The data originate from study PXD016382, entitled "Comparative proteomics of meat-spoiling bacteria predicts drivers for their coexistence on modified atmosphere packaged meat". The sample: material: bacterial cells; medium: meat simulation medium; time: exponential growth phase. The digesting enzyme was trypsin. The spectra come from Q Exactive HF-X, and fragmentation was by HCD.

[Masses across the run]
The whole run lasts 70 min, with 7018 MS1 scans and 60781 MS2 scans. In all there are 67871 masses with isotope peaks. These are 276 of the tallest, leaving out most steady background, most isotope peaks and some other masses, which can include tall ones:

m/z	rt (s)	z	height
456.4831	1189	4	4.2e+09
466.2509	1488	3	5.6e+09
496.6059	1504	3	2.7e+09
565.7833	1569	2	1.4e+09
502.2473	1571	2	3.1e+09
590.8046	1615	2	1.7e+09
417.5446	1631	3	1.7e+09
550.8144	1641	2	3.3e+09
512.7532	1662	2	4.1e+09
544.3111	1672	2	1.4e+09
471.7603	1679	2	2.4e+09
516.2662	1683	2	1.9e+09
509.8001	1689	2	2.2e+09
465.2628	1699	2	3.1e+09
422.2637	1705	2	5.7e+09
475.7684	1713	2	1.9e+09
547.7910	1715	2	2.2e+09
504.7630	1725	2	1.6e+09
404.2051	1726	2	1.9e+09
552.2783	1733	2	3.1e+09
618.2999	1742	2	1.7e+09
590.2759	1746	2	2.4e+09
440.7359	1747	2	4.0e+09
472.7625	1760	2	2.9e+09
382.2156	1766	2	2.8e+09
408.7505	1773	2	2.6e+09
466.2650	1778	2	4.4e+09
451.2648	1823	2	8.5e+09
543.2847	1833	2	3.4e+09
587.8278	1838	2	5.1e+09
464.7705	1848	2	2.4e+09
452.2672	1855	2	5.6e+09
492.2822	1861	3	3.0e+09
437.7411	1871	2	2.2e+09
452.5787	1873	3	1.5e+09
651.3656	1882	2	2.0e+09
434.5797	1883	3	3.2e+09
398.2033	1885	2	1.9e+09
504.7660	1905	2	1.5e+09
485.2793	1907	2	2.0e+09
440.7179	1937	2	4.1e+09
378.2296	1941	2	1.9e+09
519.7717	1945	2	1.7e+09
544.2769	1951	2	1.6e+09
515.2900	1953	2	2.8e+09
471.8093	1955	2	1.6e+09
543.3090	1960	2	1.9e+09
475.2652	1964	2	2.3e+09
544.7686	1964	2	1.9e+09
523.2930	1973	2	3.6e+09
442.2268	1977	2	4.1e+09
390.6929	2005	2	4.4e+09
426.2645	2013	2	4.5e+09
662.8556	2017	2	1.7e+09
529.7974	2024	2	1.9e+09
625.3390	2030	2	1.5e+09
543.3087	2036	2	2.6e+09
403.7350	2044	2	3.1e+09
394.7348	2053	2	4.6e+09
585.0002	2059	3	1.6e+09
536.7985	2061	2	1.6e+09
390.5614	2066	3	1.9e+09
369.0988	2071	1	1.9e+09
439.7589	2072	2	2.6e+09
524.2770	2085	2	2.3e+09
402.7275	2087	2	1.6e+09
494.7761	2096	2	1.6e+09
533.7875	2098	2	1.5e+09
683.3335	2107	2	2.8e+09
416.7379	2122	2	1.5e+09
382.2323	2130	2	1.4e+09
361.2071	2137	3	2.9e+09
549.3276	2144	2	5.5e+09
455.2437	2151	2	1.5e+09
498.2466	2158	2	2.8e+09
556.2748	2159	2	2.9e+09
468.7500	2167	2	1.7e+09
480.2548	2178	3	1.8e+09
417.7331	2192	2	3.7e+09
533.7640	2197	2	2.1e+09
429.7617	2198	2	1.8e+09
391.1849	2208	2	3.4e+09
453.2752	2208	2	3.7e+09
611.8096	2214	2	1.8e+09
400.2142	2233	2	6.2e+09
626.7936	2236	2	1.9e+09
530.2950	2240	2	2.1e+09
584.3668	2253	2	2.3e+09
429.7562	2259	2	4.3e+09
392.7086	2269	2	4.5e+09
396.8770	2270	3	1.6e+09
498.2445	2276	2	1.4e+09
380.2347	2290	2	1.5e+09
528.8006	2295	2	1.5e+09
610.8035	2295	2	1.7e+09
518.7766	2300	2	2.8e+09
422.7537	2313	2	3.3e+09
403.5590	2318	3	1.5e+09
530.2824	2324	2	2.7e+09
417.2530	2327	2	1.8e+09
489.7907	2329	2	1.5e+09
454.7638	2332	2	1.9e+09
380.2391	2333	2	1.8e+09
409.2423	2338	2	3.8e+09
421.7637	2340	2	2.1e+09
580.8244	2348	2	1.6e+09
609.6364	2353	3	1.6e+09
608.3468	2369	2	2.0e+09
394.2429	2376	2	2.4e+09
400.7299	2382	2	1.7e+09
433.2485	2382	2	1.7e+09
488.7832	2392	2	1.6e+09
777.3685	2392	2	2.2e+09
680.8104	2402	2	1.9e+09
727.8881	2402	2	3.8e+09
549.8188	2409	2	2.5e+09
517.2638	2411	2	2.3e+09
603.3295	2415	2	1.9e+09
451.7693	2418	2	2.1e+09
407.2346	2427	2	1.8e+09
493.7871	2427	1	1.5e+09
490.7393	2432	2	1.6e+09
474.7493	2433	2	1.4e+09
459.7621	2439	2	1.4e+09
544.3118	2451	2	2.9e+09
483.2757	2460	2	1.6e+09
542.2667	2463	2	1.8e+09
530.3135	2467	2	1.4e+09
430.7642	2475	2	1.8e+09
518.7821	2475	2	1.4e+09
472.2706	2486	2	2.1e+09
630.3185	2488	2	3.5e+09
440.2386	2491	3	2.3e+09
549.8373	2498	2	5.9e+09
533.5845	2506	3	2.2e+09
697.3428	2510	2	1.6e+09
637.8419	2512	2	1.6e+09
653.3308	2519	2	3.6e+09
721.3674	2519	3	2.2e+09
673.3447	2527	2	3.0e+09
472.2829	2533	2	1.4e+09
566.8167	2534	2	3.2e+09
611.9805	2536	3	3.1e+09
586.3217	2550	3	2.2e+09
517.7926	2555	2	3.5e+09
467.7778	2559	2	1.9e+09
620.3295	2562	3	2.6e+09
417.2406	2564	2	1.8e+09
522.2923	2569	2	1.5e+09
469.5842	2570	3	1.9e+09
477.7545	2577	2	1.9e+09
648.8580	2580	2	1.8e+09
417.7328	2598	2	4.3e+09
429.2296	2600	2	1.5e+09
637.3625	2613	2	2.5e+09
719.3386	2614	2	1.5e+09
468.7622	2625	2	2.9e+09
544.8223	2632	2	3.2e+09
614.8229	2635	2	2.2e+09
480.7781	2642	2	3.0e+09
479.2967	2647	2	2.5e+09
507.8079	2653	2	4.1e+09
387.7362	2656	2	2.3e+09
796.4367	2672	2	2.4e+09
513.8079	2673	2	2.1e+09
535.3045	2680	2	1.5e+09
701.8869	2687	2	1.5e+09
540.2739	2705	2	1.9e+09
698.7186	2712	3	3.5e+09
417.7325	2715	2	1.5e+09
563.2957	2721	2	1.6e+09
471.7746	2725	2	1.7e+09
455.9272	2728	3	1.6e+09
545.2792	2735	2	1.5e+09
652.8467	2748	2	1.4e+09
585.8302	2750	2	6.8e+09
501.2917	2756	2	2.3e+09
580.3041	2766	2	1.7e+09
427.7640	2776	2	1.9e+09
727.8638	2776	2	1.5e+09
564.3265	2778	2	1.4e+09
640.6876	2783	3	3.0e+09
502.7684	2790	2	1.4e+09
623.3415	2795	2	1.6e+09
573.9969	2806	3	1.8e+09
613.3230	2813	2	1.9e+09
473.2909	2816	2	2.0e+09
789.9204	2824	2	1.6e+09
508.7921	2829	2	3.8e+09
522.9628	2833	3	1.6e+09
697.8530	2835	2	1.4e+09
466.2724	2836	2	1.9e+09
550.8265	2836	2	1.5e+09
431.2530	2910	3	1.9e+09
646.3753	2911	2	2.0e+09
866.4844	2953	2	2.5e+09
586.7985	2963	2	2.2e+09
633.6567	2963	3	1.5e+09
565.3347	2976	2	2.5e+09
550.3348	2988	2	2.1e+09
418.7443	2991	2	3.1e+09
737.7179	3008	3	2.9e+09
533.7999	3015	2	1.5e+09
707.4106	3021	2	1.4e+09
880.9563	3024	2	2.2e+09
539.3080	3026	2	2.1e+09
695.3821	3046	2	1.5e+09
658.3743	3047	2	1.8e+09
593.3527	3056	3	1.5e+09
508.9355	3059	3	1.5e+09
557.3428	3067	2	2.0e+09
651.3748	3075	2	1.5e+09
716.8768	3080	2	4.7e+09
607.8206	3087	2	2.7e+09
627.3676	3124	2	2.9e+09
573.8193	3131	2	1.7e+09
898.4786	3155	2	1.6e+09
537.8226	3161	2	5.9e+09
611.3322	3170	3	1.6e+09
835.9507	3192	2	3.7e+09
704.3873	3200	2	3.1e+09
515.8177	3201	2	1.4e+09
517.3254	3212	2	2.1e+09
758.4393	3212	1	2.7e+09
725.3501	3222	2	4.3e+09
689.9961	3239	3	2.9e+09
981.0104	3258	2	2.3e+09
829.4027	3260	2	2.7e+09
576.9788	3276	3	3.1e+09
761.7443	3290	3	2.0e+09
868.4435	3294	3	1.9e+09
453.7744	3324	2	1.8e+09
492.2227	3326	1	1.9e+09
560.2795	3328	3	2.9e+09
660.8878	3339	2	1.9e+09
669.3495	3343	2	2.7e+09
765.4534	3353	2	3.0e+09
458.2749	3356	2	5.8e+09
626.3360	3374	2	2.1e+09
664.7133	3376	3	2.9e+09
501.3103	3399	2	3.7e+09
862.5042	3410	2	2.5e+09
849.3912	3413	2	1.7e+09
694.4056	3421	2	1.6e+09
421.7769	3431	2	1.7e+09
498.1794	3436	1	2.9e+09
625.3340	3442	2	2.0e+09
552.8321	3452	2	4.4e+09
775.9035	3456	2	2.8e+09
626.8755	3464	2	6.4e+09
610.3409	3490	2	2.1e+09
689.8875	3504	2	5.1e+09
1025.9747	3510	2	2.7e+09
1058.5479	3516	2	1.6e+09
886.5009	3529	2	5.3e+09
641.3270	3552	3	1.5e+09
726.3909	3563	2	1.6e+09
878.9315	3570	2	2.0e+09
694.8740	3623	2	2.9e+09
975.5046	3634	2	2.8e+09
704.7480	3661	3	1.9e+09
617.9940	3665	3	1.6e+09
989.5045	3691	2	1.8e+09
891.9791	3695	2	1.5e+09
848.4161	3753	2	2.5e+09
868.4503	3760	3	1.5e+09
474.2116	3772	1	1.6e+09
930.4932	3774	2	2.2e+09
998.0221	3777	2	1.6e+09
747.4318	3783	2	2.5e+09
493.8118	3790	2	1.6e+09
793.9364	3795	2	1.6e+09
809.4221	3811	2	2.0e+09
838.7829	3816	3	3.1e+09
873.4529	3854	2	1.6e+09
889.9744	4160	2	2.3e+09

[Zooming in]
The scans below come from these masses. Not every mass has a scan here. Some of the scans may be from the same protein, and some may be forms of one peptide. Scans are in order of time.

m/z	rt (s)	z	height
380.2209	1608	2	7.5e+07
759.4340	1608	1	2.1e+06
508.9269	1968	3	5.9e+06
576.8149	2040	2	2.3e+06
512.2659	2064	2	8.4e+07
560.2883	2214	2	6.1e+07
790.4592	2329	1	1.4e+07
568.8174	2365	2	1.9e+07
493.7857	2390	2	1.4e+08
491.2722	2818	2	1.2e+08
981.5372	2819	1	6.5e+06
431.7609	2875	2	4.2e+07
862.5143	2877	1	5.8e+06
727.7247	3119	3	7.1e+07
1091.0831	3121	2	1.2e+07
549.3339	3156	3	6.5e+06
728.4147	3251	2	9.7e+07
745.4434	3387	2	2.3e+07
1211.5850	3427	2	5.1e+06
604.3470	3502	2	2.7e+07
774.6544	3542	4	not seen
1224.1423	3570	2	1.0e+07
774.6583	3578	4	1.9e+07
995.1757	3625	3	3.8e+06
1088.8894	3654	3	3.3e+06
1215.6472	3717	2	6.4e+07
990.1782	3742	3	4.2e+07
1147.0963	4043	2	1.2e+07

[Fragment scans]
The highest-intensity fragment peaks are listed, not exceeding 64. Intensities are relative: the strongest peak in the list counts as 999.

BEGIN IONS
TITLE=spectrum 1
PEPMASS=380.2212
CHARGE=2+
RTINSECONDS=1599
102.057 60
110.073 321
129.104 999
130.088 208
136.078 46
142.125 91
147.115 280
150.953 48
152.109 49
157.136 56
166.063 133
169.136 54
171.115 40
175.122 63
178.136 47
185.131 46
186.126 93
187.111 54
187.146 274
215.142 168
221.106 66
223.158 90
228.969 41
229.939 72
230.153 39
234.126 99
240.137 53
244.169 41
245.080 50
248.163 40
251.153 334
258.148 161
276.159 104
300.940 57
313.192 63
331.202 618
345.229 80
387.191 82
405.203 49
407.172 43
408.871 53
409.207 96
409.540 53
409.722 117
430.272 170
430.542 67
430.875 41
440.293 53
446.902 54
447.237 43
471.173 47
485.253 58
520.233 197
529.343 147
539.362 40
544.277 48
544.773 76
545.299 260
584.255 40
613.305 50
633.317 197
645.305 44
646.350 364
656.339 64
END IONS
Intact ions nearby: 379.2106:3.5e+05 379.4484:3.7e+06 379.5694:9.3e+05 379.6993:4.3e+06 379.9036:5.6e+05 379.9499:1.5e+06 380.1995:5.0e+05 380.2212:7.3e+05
Explained peaks: 147.12 = y1 +K; 331.20 = y3 +PS; 430.27 = y4 +V; 545.30 = y5 +D; 646.35 = y6 +T; 215.14 = b2 +LT; 129.10 = y1-H2O; 130.09 = y1-NH3; 313.19 = y3-H2O; 187.15 = a2
Interpretation: LTDVPSK (99%)

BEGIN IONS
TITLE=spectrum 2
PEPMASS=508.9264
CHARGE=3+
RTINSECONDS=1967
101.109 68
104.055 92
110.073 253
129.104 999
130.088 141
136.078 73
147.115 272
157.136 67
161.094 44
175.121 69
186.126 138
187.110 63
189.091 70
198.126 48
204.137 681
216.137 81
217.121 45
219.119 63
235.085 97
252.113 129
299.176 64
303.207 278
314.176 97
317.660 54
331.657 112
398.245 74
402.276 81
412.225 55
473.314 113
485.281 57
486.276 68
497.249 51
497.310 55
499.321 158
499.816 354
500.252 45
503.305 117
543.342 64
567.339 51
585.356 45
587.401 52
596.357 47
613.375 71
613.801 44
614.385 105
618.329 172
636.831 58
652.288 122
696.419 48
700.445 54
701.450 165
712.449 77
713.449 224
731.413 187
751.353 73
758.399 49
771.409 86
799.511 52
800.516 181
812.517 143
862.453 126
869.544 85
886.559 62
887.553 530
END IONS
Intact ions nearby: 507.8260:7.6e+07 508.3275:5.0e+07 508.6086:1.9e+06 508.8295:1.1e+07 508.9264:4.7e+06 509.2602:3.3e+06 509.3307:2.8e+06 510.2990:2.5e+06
Explained peaks: 175.12 = y1 +R; 503.31 = y4 +QSL; 618.33 = y5 +D; 731.41 = y6 +L; 862.45 = y7 +M; 636.83 = y11++; 252.11 = b2 +NH; 331.66 = b6++; 486.28 = y4-NH3; 235.09 = b2-NH3; 104.06 = immonium M; 110.07 = immonium H
Interpretation: NHTATHMLDQSLR isolated at M+1 (99%)

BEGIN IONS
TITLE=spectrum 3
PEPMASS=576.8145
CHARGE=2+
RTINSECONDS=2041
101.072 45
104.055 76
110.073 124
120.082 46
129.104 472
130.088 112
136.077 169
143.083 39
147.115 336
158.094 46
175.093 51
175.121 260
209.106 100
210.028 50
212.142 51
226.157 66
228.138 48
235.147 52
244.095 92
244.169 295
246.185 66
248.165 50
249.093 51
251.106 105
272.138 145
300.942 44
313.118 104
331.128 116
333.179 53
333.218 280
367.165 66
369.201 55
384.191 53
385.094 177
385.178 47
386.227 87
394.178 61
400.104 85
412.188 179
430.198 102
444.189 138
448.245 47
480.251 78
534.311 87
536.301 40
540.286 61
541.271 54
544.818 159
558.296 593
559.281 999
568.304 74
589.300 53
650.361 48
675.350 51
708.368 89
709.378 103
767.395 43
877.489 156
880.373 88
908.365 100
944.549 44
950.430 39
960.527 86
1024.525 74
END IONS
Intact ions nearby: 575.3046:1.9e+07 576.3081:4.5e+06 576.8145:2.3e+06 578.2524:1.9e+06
Explained peaks: 147.12 = y1 +K; 333.18 = y3 +GE; 480.25 = y4 +F; 650.36 = y6 +AV; 877.49 = y9 +GAV; 1024.53 = y10 +M(ox); 129.10 = y1-H2O; 130.09 = y1-NH3; 960.53 = y10-CH4SO; 212.14 = b2-CH4SO; 544.82 = prec-CH4SO++; 568.30 = prec-NH3++; 104.06 = immonium M; 120.08 = immonium F
Interpretation: KM(ox)GAVAVFGEK (90%)

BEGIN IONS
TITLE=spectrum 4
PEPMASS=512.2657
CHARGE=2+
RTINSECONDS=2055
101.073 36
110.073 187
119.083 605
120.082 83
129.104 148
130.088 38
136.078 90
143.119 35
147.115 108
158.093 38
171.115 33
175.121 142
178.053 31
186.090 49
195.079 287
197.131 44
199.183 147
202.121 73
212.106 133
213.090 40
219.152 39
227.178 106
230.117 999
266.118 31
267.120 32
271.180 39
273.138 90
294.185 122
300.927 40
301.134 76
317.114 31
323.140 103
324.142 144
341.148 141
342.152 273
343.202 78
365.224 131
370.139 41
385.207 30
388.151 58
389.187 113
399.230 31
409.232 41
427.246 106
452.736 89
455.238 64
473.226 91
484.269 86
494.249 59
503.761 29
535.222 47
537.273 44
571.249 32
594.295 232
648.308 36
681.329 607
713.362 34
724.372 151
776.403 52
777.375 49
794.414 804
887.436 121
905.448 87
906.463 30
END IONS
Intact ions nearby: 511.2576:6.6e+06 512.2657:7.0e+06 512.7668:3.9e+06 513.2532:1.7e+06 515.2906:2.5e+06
Explained peaks: 147.12 = y1 +K; 294.19 = y2 +F; 365.22 = y3 +A; 537.27 = y5 +GD; 594.30 = y6 +G; 681.33 = y7 +S; 794.41 = y8 +L; 230.12 = b2 +TQ; 343.20 = b3 +L; 129.10 = y1-H2O; 130.09 = y1-NH3; 776.40 = y8-H2O; 905.45 = y9-NH3; 452.74 = y9-H2O++; 212.11 = b2-H2O; 213.09 = b2-NH3; 202.12 = a2; 317.11 = SGGD internal; 101.07 = immonium Q; 120.08 = immonium F
Interpretation: TQLSGGDAFK (99%)

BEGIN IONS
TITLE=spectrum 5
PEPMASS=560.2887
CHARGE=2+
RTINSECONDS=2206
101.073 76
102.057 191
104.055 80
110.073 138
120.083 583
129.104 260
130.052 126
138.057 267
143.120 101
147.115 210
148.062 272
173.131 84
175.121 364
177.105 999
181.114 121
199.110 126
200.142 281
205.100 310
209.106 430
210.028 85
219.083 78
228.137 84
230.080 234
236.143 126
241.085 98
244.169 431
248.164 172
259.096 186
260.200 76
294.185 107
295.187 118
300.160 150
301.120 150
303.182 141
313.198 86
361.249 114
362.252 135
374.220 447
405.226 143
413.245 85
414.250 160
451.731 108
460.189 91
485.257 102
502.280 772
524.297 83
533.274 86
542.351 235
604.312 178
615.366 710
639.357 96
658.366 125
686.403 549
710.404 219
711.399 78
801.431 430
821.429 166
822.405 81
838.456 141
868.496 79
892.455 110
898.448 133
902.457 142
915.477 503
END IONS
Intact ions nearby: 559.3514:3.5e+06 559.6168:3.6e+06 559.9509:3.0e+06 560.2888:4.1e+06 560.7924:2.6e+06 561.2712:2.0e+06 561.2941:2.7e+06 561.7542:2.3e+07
Explained peaks: 175.12 = y1 +R; 303.18 = y2 +Q; 374.22 = y3 +A; 502.28 = y4 +Q; 615.37 = y5 +L; 686.40 = y6 +A; 801.43 = y7 +D; 915.48 = y8 +N; 205.10 = b2 +GF; 485.26 = y4-NH3; 898.45 = y8-NH3; 177.11 = a2; 230.08 = ND internal; 300.16 = DAL internal; 301.12 = NDA internal; 101.07 = immonium Q; 120.08 = immonium F
Interpretation: GFNDALQAQR (99%)

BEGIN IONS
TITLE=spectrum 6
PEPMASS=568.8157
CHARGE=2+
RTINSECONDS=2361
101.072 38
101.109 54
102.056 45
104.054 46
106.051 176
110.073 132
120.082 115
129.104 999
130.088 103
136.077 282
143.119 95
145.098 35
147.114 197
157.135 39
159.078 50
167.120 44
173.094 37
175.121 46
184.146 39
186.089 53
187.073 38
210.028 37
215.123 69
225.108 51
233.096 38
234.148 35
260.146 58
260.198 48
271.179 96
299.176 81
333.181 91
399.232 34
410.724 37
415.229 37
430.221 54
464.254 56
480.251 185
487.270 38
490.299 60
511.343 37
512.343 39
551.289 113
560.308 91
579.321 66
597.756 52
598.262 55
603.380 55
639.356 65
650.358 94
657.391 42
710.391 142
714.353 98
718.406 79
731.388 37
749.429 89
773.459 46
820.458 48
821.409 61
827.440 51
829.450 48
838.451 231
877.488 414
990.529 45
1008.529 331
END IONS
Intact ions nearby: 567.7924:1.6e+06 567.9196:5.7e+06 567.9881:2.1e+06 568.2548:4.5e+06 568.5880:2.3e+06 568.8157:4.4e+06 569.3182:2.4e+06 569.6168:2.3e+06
Against scan 3, the neutral mass is about 16.00 Da lighter. The peaks in common include that scan's y1, y3, y4, y6 and y9. Shifted by that mass: scan 3's y10 to 1008.53.
Explained peaks: 147.11 = y1 +K; 333.18 = y3 +GE; 480.25 = y4 +F; 579.32 = y5 +V; 650.36 = y6 +A; 749.43 = y7 +V; 820.46 = y8 +A; 877.49 = y9 +G; 1008.53 = y10 +M; 260.15 = b2 +KM; 487.27 = b5 +GAV; 129.10 = y1-H2O; 130.09 = y1-NH3; 101.11 = a1; 560.31 = prec-NH3++; 299.18 = GAVA internal; 102.06 = immonium E; 104.05 = immonium M; 120.08 = immonium F
Interpretation: KMGAVAVFGEK (99%)

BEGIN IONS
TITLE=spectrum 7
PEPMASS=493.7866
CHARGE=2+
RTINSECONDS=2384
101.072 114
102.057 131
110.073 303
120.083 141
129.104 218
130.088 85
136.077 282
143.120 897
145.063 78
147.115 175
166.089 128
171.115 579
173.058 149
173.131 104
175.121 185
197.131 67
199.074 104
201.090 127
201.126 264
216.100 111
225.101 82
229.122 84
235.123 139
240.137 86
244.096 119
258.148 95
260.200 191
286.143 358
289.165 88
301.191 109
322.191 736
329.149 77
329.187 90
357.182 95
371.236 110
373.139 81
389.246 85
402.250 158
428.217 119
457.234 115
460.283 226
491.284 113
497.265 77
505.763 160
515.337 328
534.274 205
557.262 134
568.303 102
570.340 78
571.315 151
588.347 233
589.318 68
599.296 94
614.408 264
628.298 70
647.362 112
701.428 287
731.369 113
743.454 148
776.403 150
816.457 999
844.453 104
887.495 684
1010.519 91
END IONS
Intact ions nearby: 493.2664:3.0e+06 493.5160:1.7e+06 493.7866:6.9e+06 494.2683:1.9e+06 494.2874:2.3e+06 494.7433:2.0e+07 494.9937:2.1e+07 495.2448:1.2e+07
Explained peaks: 147.12 = y1 +K; 260.20 = y2 +L; 389.25 = y3 +E; 460.28 = y4 +A; 588.35 = y5 +Q; 701.43 = y6 +I; 816.46 = y7 +D; 887.50 = y8 +A; 171.12 = b2 +VA; 286.14 = b3 +D; 129.10 = y1-H2O; 130.09 = y1-NH3; 371.24 = y3-H2O; 571.32 = y5-NH3; 143.12 = a2; 258.15 = a3; 201.09 = AE internal; 201.13 = DI-CO internal; 229.12 = DI internal; 329.15 = QAE internal; 357.18 = DIQ internal; 428.22 = ADIQ internal; 101.07 = immonium Q; 102.06 = immonium E
Interpretation: VADIQAELK (99%)
Likely interfering peptide: NNTSHSPVEPHELPDFR [z=4] - 175.12 = y1; 322.19 = y2; 534.27 = y4; 647.36 = y5; 776.40 = y6; 1010.52 = y8

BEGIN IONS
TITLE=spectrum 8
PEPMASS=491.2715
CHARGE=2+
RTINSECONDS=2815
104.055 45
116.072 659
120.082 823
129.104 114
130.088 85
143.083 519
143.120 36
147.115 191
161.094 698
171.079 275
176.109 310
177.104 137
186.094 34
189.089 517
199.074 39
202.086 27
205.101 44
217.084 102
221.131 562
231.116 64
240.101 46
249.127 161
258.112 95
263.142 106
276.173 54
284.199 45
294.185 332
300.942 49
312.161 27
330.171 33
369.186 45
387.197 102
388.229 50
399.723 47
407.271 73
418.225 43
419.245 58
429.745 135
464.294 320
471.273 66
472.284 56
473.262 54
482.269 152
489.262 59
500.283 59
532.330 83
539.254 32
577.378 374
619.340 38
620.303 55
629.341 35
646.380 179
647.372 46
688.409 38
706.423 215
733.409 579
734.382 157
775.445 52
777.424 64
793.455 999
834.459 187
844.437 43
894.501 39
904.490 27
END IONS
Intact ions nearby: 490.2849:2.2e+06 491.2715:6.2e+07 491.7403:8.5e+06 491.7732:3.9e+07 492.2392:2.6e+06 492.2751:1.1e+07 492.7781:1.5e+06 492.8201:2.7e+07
Explained peaks: 147.12 = y1 +K; 294.19 = y2 +F; 407.27 = y3 +L; 464.29 = y4 +G; 577.38 = y5 +L; 706.42 = y6 +E; 793.46 = y7 +S; 894.50 = y8 +T; 189.09 = b2 +ST; 129.10 = y1-H2O; 130.09 = y1-NH3; 276.17 = y2-H2O; 688.41 = y6-H2O; 775.45 = y7-H2O; 388.23 = y7-H2O++; 171.08 = b2-H2O; 258.11 = b3-H2O; 161.09 = a2; 482.27 = prec-H2O++; 199.07 = SE-H2O internal; 217.08 = SE internal; 284.20 = LGL internal; 312.16 = SEL-H2O internal; 330.17 = SEL internal; 120.08 = immonium F
Interpretation: STSELGLFK (99%)

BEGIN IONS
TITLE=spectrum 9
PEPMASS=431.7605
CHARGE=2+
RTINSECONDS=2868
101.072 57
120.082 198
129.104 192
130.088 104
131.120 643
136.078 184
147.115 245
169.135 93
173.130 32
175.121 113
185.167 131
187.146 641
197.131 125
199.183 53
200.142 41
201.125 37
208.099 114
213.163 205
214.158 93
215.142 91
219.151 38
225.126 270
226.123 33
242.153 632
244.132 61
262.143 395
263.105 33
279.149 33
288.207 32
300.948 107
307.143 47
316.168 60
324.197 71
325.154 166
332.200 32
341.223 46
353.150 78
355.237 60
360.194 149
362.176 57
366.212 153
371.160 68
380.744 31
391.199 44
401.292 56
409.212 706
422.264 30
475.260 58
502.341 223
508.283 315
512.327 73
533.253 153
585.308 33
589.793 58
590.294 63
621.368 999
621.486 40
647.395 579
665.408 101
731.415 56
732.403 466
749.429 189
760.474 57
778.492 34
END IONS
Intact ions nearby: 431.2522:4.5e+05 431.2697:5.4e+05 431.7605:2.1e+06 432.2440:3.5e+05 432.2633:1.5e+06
Explained peaks: 147.12 = y1 +K; 262.14 = y2 +D; 409.21 = y3 +F; 508.28 = y4 +V; 621.37 = y5 +L; 749.43 = y6 +Q; 242.15 = b2 +LQ; 355.24 = b3 +L; 129.10 = y1-H2O; 130.09 = y1-NH3; 244.13 = y2-H2O; 391.20 = y3-H2O; 731.42 = y6-H2O; 732.40 = y6-NH3; 366.21 = y6-H2O++; 225.13 = b2-NH3; 214.16 = a2; 185.17 = LV-CO internal; 213.16 = LV internal; 263.11 = FD internal; 341.22 = QLV internal; 362.18 = VFD internal; 475.26 = LVFD internal; 101.07 = immonium Q; 120.08 = immonium F
Interpretation: LQLVFDK (99%)

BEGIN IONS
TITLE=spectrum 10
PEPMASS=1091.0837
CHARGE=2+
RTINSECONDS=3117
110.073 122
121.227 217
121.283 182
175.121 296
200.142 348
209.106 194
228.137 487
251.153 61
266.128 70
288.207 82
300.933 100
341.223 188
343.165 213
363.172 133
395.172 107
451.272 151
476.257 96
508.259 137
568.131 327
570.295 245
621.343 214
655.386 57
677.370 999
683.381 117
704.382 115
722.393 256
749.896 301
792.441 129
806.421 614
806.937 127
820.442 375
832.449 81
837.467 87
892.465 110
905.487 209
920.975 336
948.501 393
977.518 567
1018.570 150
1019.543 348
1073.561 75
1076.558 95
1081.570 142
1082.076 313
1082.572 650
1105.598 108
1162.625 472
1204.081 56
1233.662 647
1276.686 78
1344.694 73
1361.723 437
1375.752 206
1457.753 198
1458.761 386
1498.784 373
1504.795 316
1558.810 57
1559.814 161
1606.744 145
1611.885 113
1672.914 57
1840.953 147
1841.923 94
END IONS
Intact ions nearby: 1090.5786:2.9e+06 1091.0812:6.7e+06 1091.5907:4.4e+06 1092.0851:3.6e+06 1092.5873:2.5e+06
Explained peaks: 175.12 = y1 +R; 288.21 = y2 +L; 451.27 = y3 +Y; 677.37 = y5 +PE; 806.42 = y6 +E; 905.49 = y7 +V; 1018.57 = y8 +L; 1105.60 = y9 +S; 1162.63 = y10 +G; 1233.66 = y11 +A; 1361.72 = y12 +Q; 1498.78 = y13 +H; 749.90 = y13++; 892.47 = y16++ +GDI; 1840.95 = y17 +G; 920.98 = y17++; 977.52 = y18++ +I; 228.14 = b2 +NI; 341.22 = b3 +I; 570.30 = b6 +GGD; 683.38 = b7 +I; 820.44 = b8 +H; 948.50 = b9 +Q; 1019.54 = b10 +A; 1076.56 = b11 +G; 1276.69 = b13 +SL; 1375.75 = b14 +V; 1504.80 = b15 +E; 1344.69 = y12-NH3; 200.14 = a2; 655.39 = a7; 792.44 = a8; 1082.08 = prec-H2O++; 1082.57 = prec-NH3++; 251.15 = IH internal; 266.13 = HQ internal; 343.17 = IGGD internal; 110.07 = immonium H
Interpretation: NIIGGDIHQAGSLVEPEYLR (99%)

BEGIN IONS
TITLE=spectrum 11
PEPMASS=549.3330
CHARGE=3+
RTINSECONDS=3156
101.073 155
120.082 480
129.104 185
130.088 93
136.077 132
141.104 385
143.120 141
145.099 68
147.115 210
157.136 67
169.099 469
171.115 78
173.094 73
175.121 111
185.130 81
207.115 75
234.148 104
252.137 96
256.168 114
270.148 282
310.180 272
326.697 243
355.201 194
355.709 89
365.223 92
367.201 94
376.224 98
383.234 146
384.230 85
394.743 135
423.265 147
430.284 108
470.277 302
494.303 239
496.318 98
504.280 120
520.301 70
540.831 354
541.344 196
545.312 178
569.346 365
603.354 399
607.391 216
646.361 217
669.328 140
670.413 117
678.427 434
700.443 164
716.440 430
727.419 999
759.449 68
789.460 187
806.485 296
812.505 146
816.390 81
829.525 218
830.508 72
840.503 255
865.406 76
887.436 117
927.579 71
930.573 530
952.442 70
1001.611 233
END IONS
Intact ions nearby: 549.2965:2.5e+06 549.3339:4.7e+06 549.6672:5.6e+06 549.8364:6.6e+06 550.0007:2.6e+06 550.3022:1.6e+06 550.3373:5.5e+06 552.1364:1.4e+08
Explained peaks: 147.12 = y1 +K; 310.18 = y2 +Y; 423.27 = y3 +L; 494.30 = y4 +A; 607.39 = y5 +I; 678.43 = y6 +A; 806.49 = y7 +Q; 470.28 = b4; 569.35 = b5 +V; 727.42 = b7 +TG; 840.50 = b8 +L; 520.30 = b10++ +QA; 129.10 = y1-H2O; 130.09 = y1-NH3; 789.46 = y7-NH3; 326.70 = b6-H2O++; 812.51 = a8; 143.12 = AV-CO internal; 157.14 = AI-CO internal; 171.12 = AV internal; 185.13 = AI internal; 256.17 = AIA internal; 384.23 = QAIA internal; 101.07 = immonium Q; 136.08 = immonium Y
Interpretation: RIEAVTGLQAIALYK (99%)

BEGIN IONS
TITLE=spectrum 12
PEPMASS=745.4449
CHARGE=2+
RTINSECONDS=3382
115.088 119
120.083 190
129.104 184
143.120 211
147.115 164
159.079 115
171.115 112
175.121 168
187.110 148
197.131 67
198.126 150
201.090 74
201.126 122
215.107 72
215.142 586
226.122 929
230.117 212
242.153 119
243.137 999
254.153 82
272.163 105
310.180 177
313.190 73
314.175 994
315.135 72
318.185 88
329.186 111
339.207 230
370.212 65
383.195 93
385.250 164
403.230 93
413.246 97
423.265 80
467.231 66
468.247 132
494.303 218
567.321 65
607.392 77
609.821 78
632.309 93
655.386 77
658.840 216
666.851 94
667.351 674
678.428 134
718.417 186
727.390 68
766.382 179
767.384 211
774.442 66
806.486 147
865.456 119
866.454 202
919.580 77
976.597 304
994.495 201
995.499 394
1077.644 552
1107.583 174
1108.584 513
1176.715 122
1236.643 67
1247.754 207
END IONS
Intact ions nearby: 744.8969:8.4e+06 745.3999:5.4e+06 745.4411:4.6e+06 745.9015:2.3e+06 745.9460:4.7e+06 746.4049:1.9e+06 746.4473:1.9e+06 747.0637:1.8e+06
Against scan 11, the neutral mass is about 156.10 Da lighter. Recurring here: that scan's y1, y2, y3, y4, y5, y6 and y7. Moved by the same mass: scan 11's b4 to 314.18 (b3 here), b5 to 413.25 (b4 here).
Explained peaks: 147.12 = y1 +K; 310.18 = y2 +Y; 423.27 = y3 +L; 494.30 = y4 +A; 607.39 = y5 +I; 678.43 = y6 +A; 806.49 = y7 +Q; 919.58 = y8 +L; 976.60 = y9 +G; 1077.64 = y10 +T; 1176.72 = y11 +V; 1247.75 = y12 +A; 243.14 = b2 +IE; 314.18 = b3 +A; 413.25 = b4 +V; 129.10 = y1-H2O; 215.14 = a2; 385.25 = a4; 272.16 = AVT internal; 313.19 = LQA internal; 329.19 = AVTG internal; 370.21 = GLQA internal
Interpretation: IEAVTGLQAIALYK (99%)
Likely interfering peptide: GVPQIEVTFDIDR [z=2] - 175.12 = y1; 254.15 = b3; 766.38 = y6; 865.46 = y7; 994.50 = y8; 1107.58 = y9

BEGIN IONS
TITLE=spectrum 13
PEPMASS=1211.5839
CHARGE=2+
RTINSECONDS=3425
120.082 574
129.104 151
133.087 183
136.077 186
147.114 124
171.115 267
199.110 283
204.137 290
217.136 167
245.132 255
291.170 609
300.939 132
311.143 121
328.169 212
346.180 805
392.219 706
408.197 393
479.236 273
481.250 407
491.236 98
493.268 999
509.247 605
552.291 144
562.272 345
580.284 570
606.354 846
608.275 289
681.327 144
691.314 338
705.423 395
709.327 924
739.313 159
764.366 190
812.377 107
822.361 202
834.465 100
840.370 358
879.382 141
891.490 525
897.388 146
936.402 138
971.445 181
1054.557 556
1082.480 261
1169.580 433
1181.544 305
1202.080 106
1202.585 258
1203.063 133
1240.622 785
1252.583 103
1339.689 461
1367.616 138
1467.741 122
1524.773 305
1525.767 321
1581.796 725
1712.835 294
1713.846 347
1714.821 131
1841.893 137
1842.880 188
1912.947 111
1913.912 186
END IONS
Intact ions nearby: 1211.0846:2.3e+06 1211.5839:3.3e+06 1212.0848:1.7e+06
Explained peaks: 147.11 = y1 +K; 204.14 = y2 +G; 291.17 = y3 +S; 392.22 = y4 +T; 493.27 = y5 +T; 606.35 = y6 +L; 705.42 = y7 +V; 834.47 = y8 +E; 891.49 = y9 +G; 1054.56 = y10 +Y; 1169.58 = y11 +D; 1240.62 = y12 +A; 1339.69 = y13 +V; 1467.74 = y14 +Q; 1524.77 = y15 +G; 1581.80 = y16 +G; 1712.84 = y17 +M; 1841.89 = y18 +E; 199.11 = b2 +TP; 346.18 = b3 +F; 509.25 = b4 +Y; 580.28 = b5 +A; 709.33 = b6 +E; 840.37 = b7 +M; 897.39 = b8 +G; 1082.48 = b10 +GQ; 1181.54 = b11 +V; 1252.58 = b12 +A; 1367.62 = b13 +D; 129.10 = y1-H2O; 328.17 = b3-H2O; 491.24 = b4-H2O; 562.27 = b5-H2O; 691.31 = b6-H2O; 822.36 = b7-H2O; 879.38 = b8-H2O; 936.40 = b9-H2O; 171.12 = a2; 481.25 = a4; 552.29 = a5; 812.38 = a7; 1202.08 = prec-H2O++; 217.14 = PF-CO internal; 245.13 = PF internal; 311.14 = FY internal; 408.20 = PFY internal; 479.24 = PFYA internal; 120.08 = immonium F; 136.08 = immonium Y; 1202.59 = prec-H2O++ 13C; 1525.77 = y15 13C; 1713.85 = y17 13C
Interpretation: TPFYAEMGGQVADYGEVLTTSGK isolated at M+1 (99%)

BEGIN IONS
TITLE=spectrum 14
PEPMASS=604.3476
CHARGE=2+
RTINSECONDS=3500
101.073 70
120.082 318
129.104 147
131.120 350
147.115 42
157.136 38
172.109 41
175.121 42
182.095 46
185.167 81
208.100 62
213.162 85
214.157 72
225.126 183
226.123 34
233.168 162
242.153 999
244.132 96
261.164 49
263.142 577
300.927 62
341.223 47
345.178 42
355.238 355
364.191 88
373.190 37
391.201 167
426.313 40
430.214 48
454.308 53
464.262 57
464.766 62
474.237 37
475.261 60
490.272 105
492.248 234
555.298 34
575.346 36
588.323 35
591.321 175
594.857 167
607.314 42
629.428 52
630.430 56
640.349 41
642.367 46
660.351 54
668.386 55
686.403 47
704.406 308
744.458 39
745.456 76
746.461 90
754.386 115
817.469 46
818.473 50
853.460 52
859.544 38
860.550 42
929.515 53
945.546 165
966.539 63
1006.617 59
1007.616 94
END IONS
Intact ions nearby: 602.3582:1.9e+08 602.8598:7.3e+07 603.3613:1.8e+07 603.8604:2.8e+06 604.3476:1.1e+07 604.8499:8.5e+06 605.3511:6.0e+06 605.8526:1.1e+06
Against scan 9, this peptide measures about 345.17 Da heavier. Recurring here: scan 9's b2 and b3. Moved by the same mass: scan 9's y2 to 607.31 (y5 here), y3 to 754.39 (y6 here), y4 to 853.46 (y7 here), y5 to 966.54 (y8 here).
Explained peaks: 263.14 = y2 +PF; 364.19 = y3 +T; 607.31 = y5 +DK; 754.39 = y6 +F; 853.46 = y7 +V; 966.54 = y8 +L; 242.15 = b2 +LQ; 355.24 = b3 +L; 454.31 = b4 +V; 945.55 = b8; 475.26 = y4-NH3; 225.13 = b2-NH3; 464.77 = b8-NH3++; 214.16 = a2; 426.31 = a4; 185.17 = LV-CO internal; 213.16 = LV internal; 244.13 = DK internal; 341.22 = QLV internal; 345.18 = DKT internal; 391.20 = FDK internal; 490.27 = VFDK internal; 492.25 = FDKT internal; 101.07 = immonium Q; 120.08 = immonium F
Interpretation: LQLVFDKTPF (99%)

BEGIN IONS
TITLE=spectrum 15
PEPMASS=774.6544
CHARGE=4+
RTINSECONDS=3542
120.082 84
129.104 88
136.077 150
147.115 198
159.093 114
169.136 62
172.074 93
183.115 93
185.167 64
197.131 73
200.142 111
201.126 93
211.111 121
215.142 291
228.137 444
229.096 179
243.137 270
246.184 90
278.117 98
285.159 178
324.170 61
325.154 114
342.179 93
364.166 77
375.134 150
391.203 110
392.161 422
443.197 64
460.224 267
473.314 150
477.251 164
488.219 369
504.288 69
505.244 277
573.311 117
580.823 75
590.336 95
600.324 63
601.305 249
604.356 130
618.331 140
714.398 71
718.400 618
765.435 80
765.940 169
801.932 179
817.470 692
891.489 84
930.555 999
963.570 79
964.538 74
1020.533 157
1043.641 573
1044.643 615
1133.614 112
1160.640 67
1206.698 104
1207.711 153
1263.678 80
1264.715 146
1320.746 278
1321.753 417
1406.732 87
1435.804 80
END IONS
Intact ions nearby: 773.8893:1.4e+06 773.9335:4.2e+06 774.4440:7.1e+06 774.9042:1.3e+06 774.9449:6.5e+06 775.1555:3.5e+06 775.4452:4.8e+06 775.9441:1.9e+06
Explained peaks: 147.12 = y1 +K; 891.49 = y8; 1020.53 = y9 +E; 1133.61 = y10 +L; 1406.73 = y12 +SW; 801.93 = y14++ +PV; 243.14 = b2 +IE; 129.10 = y1-H2O; 215.14 = a2; 159.09 = immonium W
Interpretation: IETLMNHEIANNLPVSWLETDIESAKK (90%)
Likely interfering peptide: INGGYILVNMGGLVK [z=2] - 228.14 = b2; 246.18 = y2; 285.16 = b3; 342.18 = b4; 473.31 = y5; 505.24 = b5; 604.36 = y6; 618.33 = b6; 718.40 = y7; 817.47 = y8; 930.56 = y9; 1043.64 = y10; 1206.70 = y11; 1320.75 = y13

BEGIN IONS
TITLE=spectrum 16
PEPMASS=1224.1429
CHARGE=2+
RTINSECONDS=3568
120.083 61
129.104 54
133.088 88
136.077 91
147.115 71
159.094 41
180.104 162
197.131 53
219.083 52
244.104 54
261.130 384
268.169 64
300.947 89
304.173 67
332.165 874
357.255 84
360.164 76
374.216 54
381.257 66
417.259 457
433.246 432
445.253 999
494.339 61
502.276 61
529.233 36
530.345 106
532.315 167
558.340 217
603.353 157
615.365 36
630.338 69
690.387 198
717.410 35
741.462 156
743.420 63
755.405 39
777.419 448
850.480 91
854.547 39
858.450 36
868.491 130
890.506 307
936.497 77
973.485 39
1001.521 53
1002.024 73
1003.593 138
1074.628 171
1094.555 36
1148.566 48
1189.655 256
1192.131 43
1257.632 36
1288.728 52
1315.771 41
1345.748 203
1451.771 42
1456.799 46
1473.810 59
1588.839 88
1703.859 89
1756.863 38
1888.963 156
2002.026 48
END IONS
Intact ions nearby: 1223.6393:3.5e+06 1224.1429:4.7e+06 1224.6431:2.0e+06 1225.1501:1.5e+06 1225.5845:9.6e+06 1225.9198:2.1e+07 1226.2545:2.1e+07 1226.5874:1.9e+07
Explained peaks: 147.12 = y1 +K; 433.25 = y4 +TGQ; 532.32 = y5 +V; 603.35 = y6 +A; 690.39 = y7 +S; 777.42 = y8 +S; 890.51 = y9 +L; 1003.59 = y10 +L; 1074.63 = y11 +A; 1189.66 = y12 +D; 1288.73 = y13 +V; 1345.75 = y14 +G; 1473.81 = y15 +Q; 1588.84 = y16 +D; 1703.86 = y17 +D; 1888.96 = y19 +GQ; 2002.03 = y20 +I; 1001.52 = y20++; 261.13 = b2 +IM(ox); 332.17 = b3 +A; 445.25 = b4 +I; 558.34 = b5 +I; 615.37 = b6 +G; 743.42 = b7 +Q; 858.45 = b8 +D; 973.49 = b9 +D; 1257.63 = b12 +QGV; 129.10 = y1-H2O; 197.13 = b2-CH4SO; 268.17 = b3-CH4SO; 381.26 = b4-CH4SO; 494.34 = b5-CH4SO; 1094.56 = b11-CH4SO; 304.17 = a3; 417.26 = a4; 530.35 = a5; 219.08 = M(ox)A internal; 1002.02 = y20++ 13C
Interpretation: IM(ox)AIIGQDDQGVDALLSSAVTGQK isolated at M+1 (99%)

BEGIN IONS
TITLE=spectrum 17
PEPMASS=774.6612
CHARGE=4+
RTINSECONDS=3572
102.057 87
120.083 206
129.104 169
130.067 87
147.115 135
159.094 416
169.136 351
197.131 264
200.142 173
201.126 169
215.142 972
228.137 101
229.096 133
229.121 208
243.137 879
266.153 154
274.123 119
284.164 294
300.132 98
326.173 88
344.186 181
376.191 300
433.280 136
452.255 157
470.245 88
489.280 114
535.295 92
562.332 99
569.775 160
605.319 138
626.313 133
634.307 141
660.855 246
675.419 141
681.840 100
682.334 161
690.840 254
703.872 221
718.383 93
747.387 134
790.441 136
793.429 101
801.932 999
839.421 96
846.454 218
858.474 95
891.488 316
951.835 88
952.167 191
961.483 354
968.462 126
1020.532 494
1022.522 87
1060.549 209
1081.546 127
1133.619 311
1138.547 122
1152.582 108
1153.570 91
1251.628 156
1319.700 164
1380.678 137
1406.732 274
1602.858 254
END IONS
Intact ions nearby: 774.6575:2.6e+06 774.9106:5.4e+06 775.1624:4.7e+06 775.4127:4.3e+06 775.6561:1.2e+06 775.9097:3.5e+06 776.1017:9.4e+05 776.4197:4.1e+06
Same precursor as scan 15 and at about the same time. Recurring here: scan 15's b2, y1, y8, y9, y10, y12 and y14++.
Explained peaks: 147.12 = y1 +K; 433.28 = y4 +SAK; 790.44 = y7 +DIE; 891.49 = y8 +T; 1020.53 = y9 +E; 1133.62 = y10 +L; 1319.70 = y11 +W; 1406.73 = y12 +S; 703.87 = y12++; 1602.86 = y14 +PV; 801.93 = y14++; 858.47 = y15++ +L; 951.84 = y25+++; 243.14 = b2 +IE; 344.19 = b3 +T; 839.42 = b7; 968.46 = b8 +E; 1081.55 = b9 +I; 1152.58 = b10 +A; 1380.68 = b12 +NN; 690.84 = b12++; 747.39 = b13++ +L; 129.10 = y1-H2O; 326.17 = b3-H2O; 681.84 = b12-H2O++; 682.33 = b12-NH3++; 215.14 = a2; 169.14 = PV-CO internal; 197.13 = PV internal; 200.14 = AK internal; 201.13 = DI-CO internal; 228.14 = NL internal; 229.10 = NN internal; 229.12 = DI internal; 266.15 = PVS-H2O internal; 274.12 = SW internal; 284.16 = PVS internal; 300.13 = ANN internal; 470.25 = PVSW internal; 102.06 = immonium E; 159.09 = immonium W; 952.17 = y25+++ 13C
Interpretation: IETLMNHEIANNLPVSWLETDIESAKK (99%)

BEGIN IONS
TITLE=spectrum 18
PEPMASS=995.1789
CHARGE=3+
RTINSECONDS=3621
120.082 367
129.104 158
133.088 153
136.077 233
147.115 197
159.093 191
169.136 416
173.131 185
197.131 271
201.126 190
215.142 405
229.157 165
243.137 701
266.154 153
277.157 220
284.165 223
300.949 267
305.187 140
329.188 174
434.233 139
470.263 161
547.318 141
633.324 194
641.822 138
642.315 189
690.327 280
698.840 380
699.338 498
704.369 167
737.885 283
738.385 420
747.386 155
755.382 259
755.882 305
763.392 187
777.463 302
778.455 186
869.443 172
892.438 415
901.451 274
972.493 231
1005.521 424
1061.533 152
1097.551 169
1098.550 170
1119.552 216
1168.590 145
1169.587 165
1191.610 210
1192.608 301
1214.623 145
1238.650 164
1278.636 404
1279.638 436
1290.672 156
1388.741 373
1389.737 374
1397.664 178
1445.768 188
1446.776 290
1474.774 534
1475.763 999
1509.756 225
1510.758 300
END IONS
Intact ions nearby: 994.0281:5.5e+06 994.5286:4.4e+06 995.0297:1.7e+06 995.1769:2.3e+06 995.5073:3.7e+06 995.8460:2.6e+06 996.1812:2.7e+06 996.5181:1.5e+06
Explained peaks: 147.12 = y1 +K; 305.19 = y3 +SA; 434.23 = y4 +E; 547.32 = y5 +I; 763.39 = y7 +TD; 892.44 = y8 +E; 1005.52 = y9 +L; 1191.61 = y10 +W; 1278.64 = y11 +S; 1474.77 = y13 +PV; 737.89 = y13++; 243.14 = b2 +IE; 1097.55 = b9; 1168.59 = b10 +A; 641.82 = b11++ +N; 698.84 = b12++ +N; 1509.76 = b13 +L; 755.38 = b13++; 129.10 = y1-H2O; 201.13 = y2-NH3; 690.33 = b12-NH3++; 215.14 = a2; 266.15 = PVS-H2O internal; 284.17 = PVS internal; 159.09 = immonium W; 699.34 = b12++ 13C; 738.39 = y13++ 13C; 755.88 = b13++ 13C; 1098.55 = b9 13C; 1169.59 = b10 13C; 1192.61 = y10 13C; 1279.64 = y11 13C; 1510.76 = b13 13C
Interpretation: IETLM(ox)NHEIANNLPVSWLETDIESAK (99%)

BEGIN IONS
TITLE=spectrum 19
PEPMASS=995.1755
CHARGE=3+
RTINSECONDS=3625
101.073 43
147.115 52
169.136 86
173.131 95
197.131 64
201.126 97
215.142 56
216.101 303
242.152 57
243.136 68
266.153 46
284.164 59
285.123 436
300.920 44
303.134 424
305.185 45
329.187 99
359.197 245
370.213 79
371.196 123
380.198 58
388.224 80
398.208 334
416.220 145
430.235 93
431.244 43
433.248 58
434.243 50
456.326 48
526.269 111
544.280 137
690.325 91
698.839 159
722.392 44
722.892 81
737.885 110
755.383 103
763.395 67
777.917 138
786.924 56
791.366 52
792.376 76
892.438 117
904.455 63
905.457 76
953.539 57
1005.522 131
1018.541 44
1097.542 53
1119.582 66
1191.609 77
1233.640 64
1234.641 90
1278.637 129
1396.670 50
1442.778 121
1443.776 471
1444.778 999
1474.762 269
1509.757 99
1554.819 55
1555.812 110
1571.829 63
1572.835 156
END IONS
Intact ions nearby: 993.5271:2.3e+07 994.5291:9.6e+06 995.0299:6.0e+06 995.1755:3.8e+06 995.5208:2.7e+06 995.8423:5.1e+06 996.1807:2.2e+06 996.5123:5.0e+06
Same precursor as scan 18 and at about the same time. Recurring here: that scan's y3, y7, y8, y9, y10, y11, y13 and y13++.
Explained peaks: 147.12 = y1 +K; 305.19 = y3 +SA; 763.40 = y7; 892.44 = y8 +E; 1005.52 = y9 +L; 1191.61 = y10 +W; 1278.64 = y11 +S; 1474.76 = y13 +PV; 737.89 = y13++; 243.14 = b2 +IE; 1097.54 = b9; 1396.67 = b12 +ANN; 698.84 = b12++; 1509.76 = b13 +L; 755.38 = b13++; 201.13 = y2-NH3; 416.22 = y4-H2O; 690.33 = b12-NH3++; 215.14 = a2; 266.15 = PVS-H2O internal; 284.16 = PVS internal; 380.20 = HEI internal
Interpretation: IETLM(ox)NHEIANNLPVSWLETDIESAK (90%)

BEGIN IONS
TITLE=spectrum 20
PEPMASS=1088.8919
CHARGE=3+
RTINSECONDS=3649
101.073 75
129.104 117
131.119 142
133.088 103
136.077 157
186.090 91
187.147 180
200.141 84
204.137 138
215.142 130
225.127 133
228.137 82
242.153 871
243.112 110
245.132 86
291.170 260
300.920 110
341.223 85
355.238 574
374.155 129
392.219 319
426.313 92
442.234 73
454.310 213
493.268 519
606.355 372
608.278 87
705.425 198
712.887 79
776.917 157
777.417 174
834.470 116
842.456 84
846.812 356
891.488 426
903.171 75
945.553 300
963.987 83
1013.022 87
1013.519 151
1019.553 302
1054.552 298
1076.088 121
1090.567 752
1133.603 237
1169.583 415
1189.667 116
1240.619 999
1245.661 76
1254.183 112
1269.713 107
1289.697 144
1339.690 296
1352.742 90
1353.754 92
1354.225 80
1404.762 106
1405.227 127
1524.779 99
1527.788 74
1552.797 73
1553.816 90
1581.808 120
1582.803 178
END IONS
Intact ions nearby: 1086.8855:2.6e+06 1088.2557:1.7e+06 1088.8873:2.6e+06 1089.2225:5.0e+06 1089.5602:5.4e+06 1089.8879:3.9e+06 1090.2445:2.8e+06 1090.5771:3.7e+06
Against scan 14, the neutral mass is about 2056.97 Da heavier. The peaks in common include scan 14's b2, b3, b4 and b8.
Explained peaks: 204.14 = y2 +GK; 291.17 = y3 +S; 392.22 = y4 +T; 493.27 = y5 +T; 606.36 = y6 +L; 705.43 = y7 +V; 834.47 = y8 +E; 891.49 = y9 +G; 1054.55 = y10 +Y; 1169.58 = y11 +D; 1240.62 = y12 +A; 1339.69 = y13 +V; 1524.78 = y15 +GQ; 1581.81 = y16 +G; 242.15 = b2 +LQ; 355.24 = b3 +L; 454.31 = b4 +V; 945.55 = b8; 1189.67 = b10 +PF; 1352.74 = b11 +Y; 776.92 = b13++ +AE; 1013.02 = b18++; 129.10 = y1-H2O; 225.13 = b2-NH3; 426.31 = a4; 186.09 = GQ internal; 187.15 = LT-CO internal; 200.14 = QV-CO internal; 215.14 = LT internal; 228.14 = QV internal; 243.11 = GGQ internal; 245.13 = PF internal; 341.22 = QLV internal; 374.16 = MGGQ internal; 442.23 = DKTP internal; 608.28 = PFYAE internal; 101.07 = immonium Q; 136.08 = immonium Y; 777.42 = b13++ 13C; 1013.52 = b18++ 13C; 1353.75 = b11 13C; 1582.80 = y16 13C
Interpretation: LQLVFDKTPFYAEMGGQVADYGEVLTTSGK (99%)

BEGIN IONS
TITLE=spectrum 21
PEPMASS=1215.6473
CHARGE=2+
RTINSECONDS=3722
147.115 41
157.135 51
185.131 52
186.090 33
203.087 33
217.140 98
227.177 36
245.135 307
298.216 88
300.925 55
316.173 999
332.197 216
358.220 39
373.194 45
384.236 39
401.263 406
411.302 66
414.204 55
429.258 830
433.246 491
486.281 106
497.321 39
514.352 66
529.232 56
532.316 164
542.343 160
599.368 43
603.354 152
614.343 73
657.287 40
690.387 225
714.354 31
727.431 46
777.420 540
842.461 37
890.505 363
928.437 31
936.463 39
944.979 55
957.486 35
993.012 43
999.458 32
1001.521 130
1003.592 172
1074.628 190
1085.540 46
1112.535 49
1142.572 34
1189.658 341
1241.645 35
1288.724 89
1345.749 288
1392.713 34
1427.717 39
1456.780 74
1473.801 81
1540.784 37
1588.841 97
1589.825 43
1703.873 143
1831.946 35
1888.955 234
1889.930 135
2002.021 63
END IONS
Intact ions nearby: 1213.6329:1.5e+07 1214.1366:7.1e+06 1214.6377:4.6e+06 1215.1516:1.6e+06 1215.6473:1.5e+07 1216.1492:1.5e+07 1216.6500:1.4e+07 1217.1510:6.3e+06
Explained peaks: 147.12 = y1 +K; 332.20 = y3 +GQ; 433.25 = y4 +T; 532.32 = y5 +V; 603.35 = y6 +A; 690.39 = y7 +S; 777.42 = y8 +S; 890.51 = y9 +L; 1003.59 = y10 +L; 1074.63 = y11 +A; 1189.66 = y12 +D; 1288.72 = y13 +V; 1345.75 = y14 +G; 1473.80 = y15 +Q; 1588.84 = y16 +D; 1703.87 = y17 +D; 1888.96 = y19 +GQ; 944.98 = y19++; 2002.02 = y20 +I; 1001.52 = y20++; 245.14 = b2 +IM; 316.17 = b3 +A; 429.26 = b4 +I; 542.34 = b5 +I; 599.37 = b6 +G; 727.43 = b7 +Q; 842.46 = b8 +D; 957.49 = b9 +D; 1085.54 = b10 +Q; 1142.57 = b11 +G; 1241.65 = b12 +V; 1540.78 = b15 +DAL; 1456.78 = y15-NH3; 936.46 = y19-NH3++; 993.01 = y20-NH3++; 217.14 = a2; 401.26 = a4; 514.35 = a5; 157.14 = AI-CO internal; 185.13 = AI internal; 186.09 = GQ internal; 203.09 = MA internal; 227.18 = II internal; 298.22 = AII internal; 414.20 = IGQD internal
Interpretation: IMAIIGQDDQGVDALLSSAVTGQK (99%)

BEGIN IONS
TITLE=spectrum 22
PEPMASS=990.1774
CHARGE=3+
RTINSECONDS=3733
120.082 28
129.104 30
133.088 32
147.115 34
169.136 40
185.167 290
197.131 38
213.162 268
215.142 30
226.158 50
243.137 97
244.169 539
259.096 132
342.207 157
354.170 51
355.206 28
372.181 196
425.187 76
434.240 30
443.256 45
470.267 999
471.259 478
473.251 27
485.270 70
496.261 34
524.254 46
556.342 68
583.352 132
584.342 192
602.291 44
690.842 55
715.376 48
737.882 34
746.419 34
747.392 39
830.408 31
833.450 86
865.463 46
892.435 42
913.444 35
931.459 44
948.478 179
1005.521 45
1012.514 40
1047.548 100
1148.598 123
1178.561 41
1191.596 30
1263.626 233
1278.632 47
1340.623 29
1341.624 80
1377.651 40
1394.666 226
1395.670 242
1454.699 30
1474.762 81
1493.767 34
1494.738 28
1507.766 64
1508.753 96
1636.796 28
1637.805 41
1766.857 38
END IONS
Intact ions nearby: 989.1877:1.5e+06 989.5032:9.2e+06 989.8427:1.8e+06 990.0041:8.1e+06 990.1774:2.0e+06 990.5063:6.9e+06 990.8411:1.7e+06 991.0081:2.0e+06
Explained peaks: 147.12 = y1 +K; 892.44 = y8; 1005.52 = y9 +L; 1191.60 = y10 +W; 1278.63 = y11 +S; 1474.76 = y13 +PV; 737.88 = y13++; 243.14 = b2 +IE; 690.84 = b12++; 1493.77 = b13 +L; 747.39 = b13++; 129.10 = y1-H2O; 215.14 = a2
Interpretation: IETLMNHEIANNLPVSWLETDIESAK isolated at M+1 (90%)

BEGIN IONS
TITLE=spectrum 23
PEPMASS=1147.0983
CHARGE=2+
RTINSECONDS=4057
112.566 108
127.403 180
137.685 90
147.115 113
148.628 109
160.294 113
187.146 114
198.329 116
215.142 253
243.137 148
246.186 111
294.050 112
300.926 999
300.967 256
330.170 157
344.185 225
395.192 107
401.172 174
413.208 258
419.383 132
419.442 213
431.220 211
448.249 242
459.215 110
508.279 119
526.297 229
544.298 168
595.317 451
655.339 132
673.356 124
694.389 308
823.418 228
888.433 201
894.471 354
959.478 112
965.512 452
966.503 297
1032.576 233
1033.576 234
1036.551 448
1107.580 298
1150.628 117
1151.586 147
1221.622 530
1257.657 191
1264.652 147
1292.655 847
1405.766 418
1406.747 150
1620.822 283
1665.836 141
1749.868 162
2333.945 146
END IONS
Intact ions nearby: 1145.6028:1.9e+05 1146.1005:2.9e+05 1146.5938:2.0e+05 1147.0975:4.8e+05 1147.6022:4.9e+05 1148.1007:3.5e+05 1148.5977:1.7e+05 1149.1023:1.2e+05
Explained peaks: 147.12 = y1 +K; 246.19 = y2 +V; 448.25 = y4 +SD; 595.32 = y5 +F; 694.39 = y6 +V; 823.42 = y7 +E; 894.47 = y8 +A; 965.51 = y9 +A; 1036.55 = y10 +A; 1107.58 = y11 +A; 1221.62 = y12 +N; 1292.66 = y13 +A; 1405.77 = y14 +L; 1620.82 = y16 +SQ; 1749.87 = y17 +E; 215.14 = b2 +TL; 344.19 = b3 +E; 431.22 = b4 +S; 544.30 = b5 +L; 673.36 = b6 +E; 888.43 = b8 +SQ; 1257.66 = b12; 966.50 = y19-H2O++; 413.21 = b4-H2O; 526.30 = b5-H2O; 655.34 = b6-H2O; 187.15 = a2; 243.14 = LE internal; 330.17 = LES internal; 459.22 = ESLE internal
Interpretation: TLESLESQLANAAAAEVFSDVK (99%)

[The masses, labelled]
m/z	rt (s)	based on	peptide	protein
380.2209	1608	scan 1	LTDVPSK	alaS
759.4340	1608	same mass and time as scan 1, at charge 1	LTDVPSK	alaS
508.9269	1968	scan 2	NHTATHMLDQSLR isolated at M+1	alaS
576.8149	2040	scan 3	KM(ox)GAVAVFGEK	alaS
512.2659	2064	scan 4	TQLSGGDAFK	alaS
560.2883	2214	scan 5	GFNDALQAQR	alaS
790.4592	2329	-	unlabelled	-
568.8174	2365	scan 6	KMGAVAVFGEK	alaS
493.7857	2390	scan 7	VADIQAELK	alaS
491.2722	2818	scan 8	STSELGLFK	alaS
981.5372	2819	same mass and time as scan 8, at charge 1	STSELGLFK	alaS
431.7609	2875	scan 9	LQLVFDK	alaS
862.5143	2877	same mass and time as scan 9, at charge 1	LQLVFDK	alaS
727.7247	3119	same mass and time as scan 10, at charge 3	NIIGGDIHQAGSLVEPEYLR	alaS
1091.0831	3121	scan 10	NIIGGDIHQAGSLVEPEYLR	alaS
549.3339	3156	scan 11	RIEAVTGLQAIALYK	alaS
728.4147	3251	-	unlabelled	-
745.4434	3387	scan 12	IEAVTGLQAIALYK	alaS
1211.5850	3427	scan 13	TPFYAEMGGQVADYGEVLTTSGK isolated at M+1	alaS
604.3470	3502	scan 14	LQLVFDKTPF	alaS
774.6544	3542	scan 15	IETLMNHEIANNLPVSWLETDIESAKK	alaS
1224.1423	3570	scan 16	IM(ox)AIIGQDDQGVDALLSSAVTGQK isolated at M+1	alaS
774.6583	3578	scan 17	IETLMNHEIANNLPVSWLETDIESAKK	alaS
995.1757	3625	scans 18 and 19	IETLM(ox)NHEIANNLPVSWLETDIESAK	alaS
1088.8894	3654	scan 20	LQLVFDKTPFYAEMGGQVADYGEVLTTSGK	alaS
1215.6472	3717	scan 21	IMAIIGQDDQGVDALLSSAVTGQK	alaS
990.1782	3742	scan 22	IETLMNHEIANNLPVSWLETDIESAK isolated at M+1	alaS
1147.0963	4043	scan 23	TLESLESQLANAAAAEVFSDVK	alaS

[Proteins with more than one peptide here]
- Scans 1, 2, 3, 4, 5, 6, 7, 8, 9, 10, 11, 12, 13, 14, 15, 16, 17, 18, 19, 20, 21, 22 and 23: 18 peptides of Alanine--tRNA ligase (alaS, A0AB35G0M1). These scans cover residues 393-402, 429-438, 480-533, 580-612, 629-665, 690-698, 711-725, 743-758 and 763-784 of its 893 residues.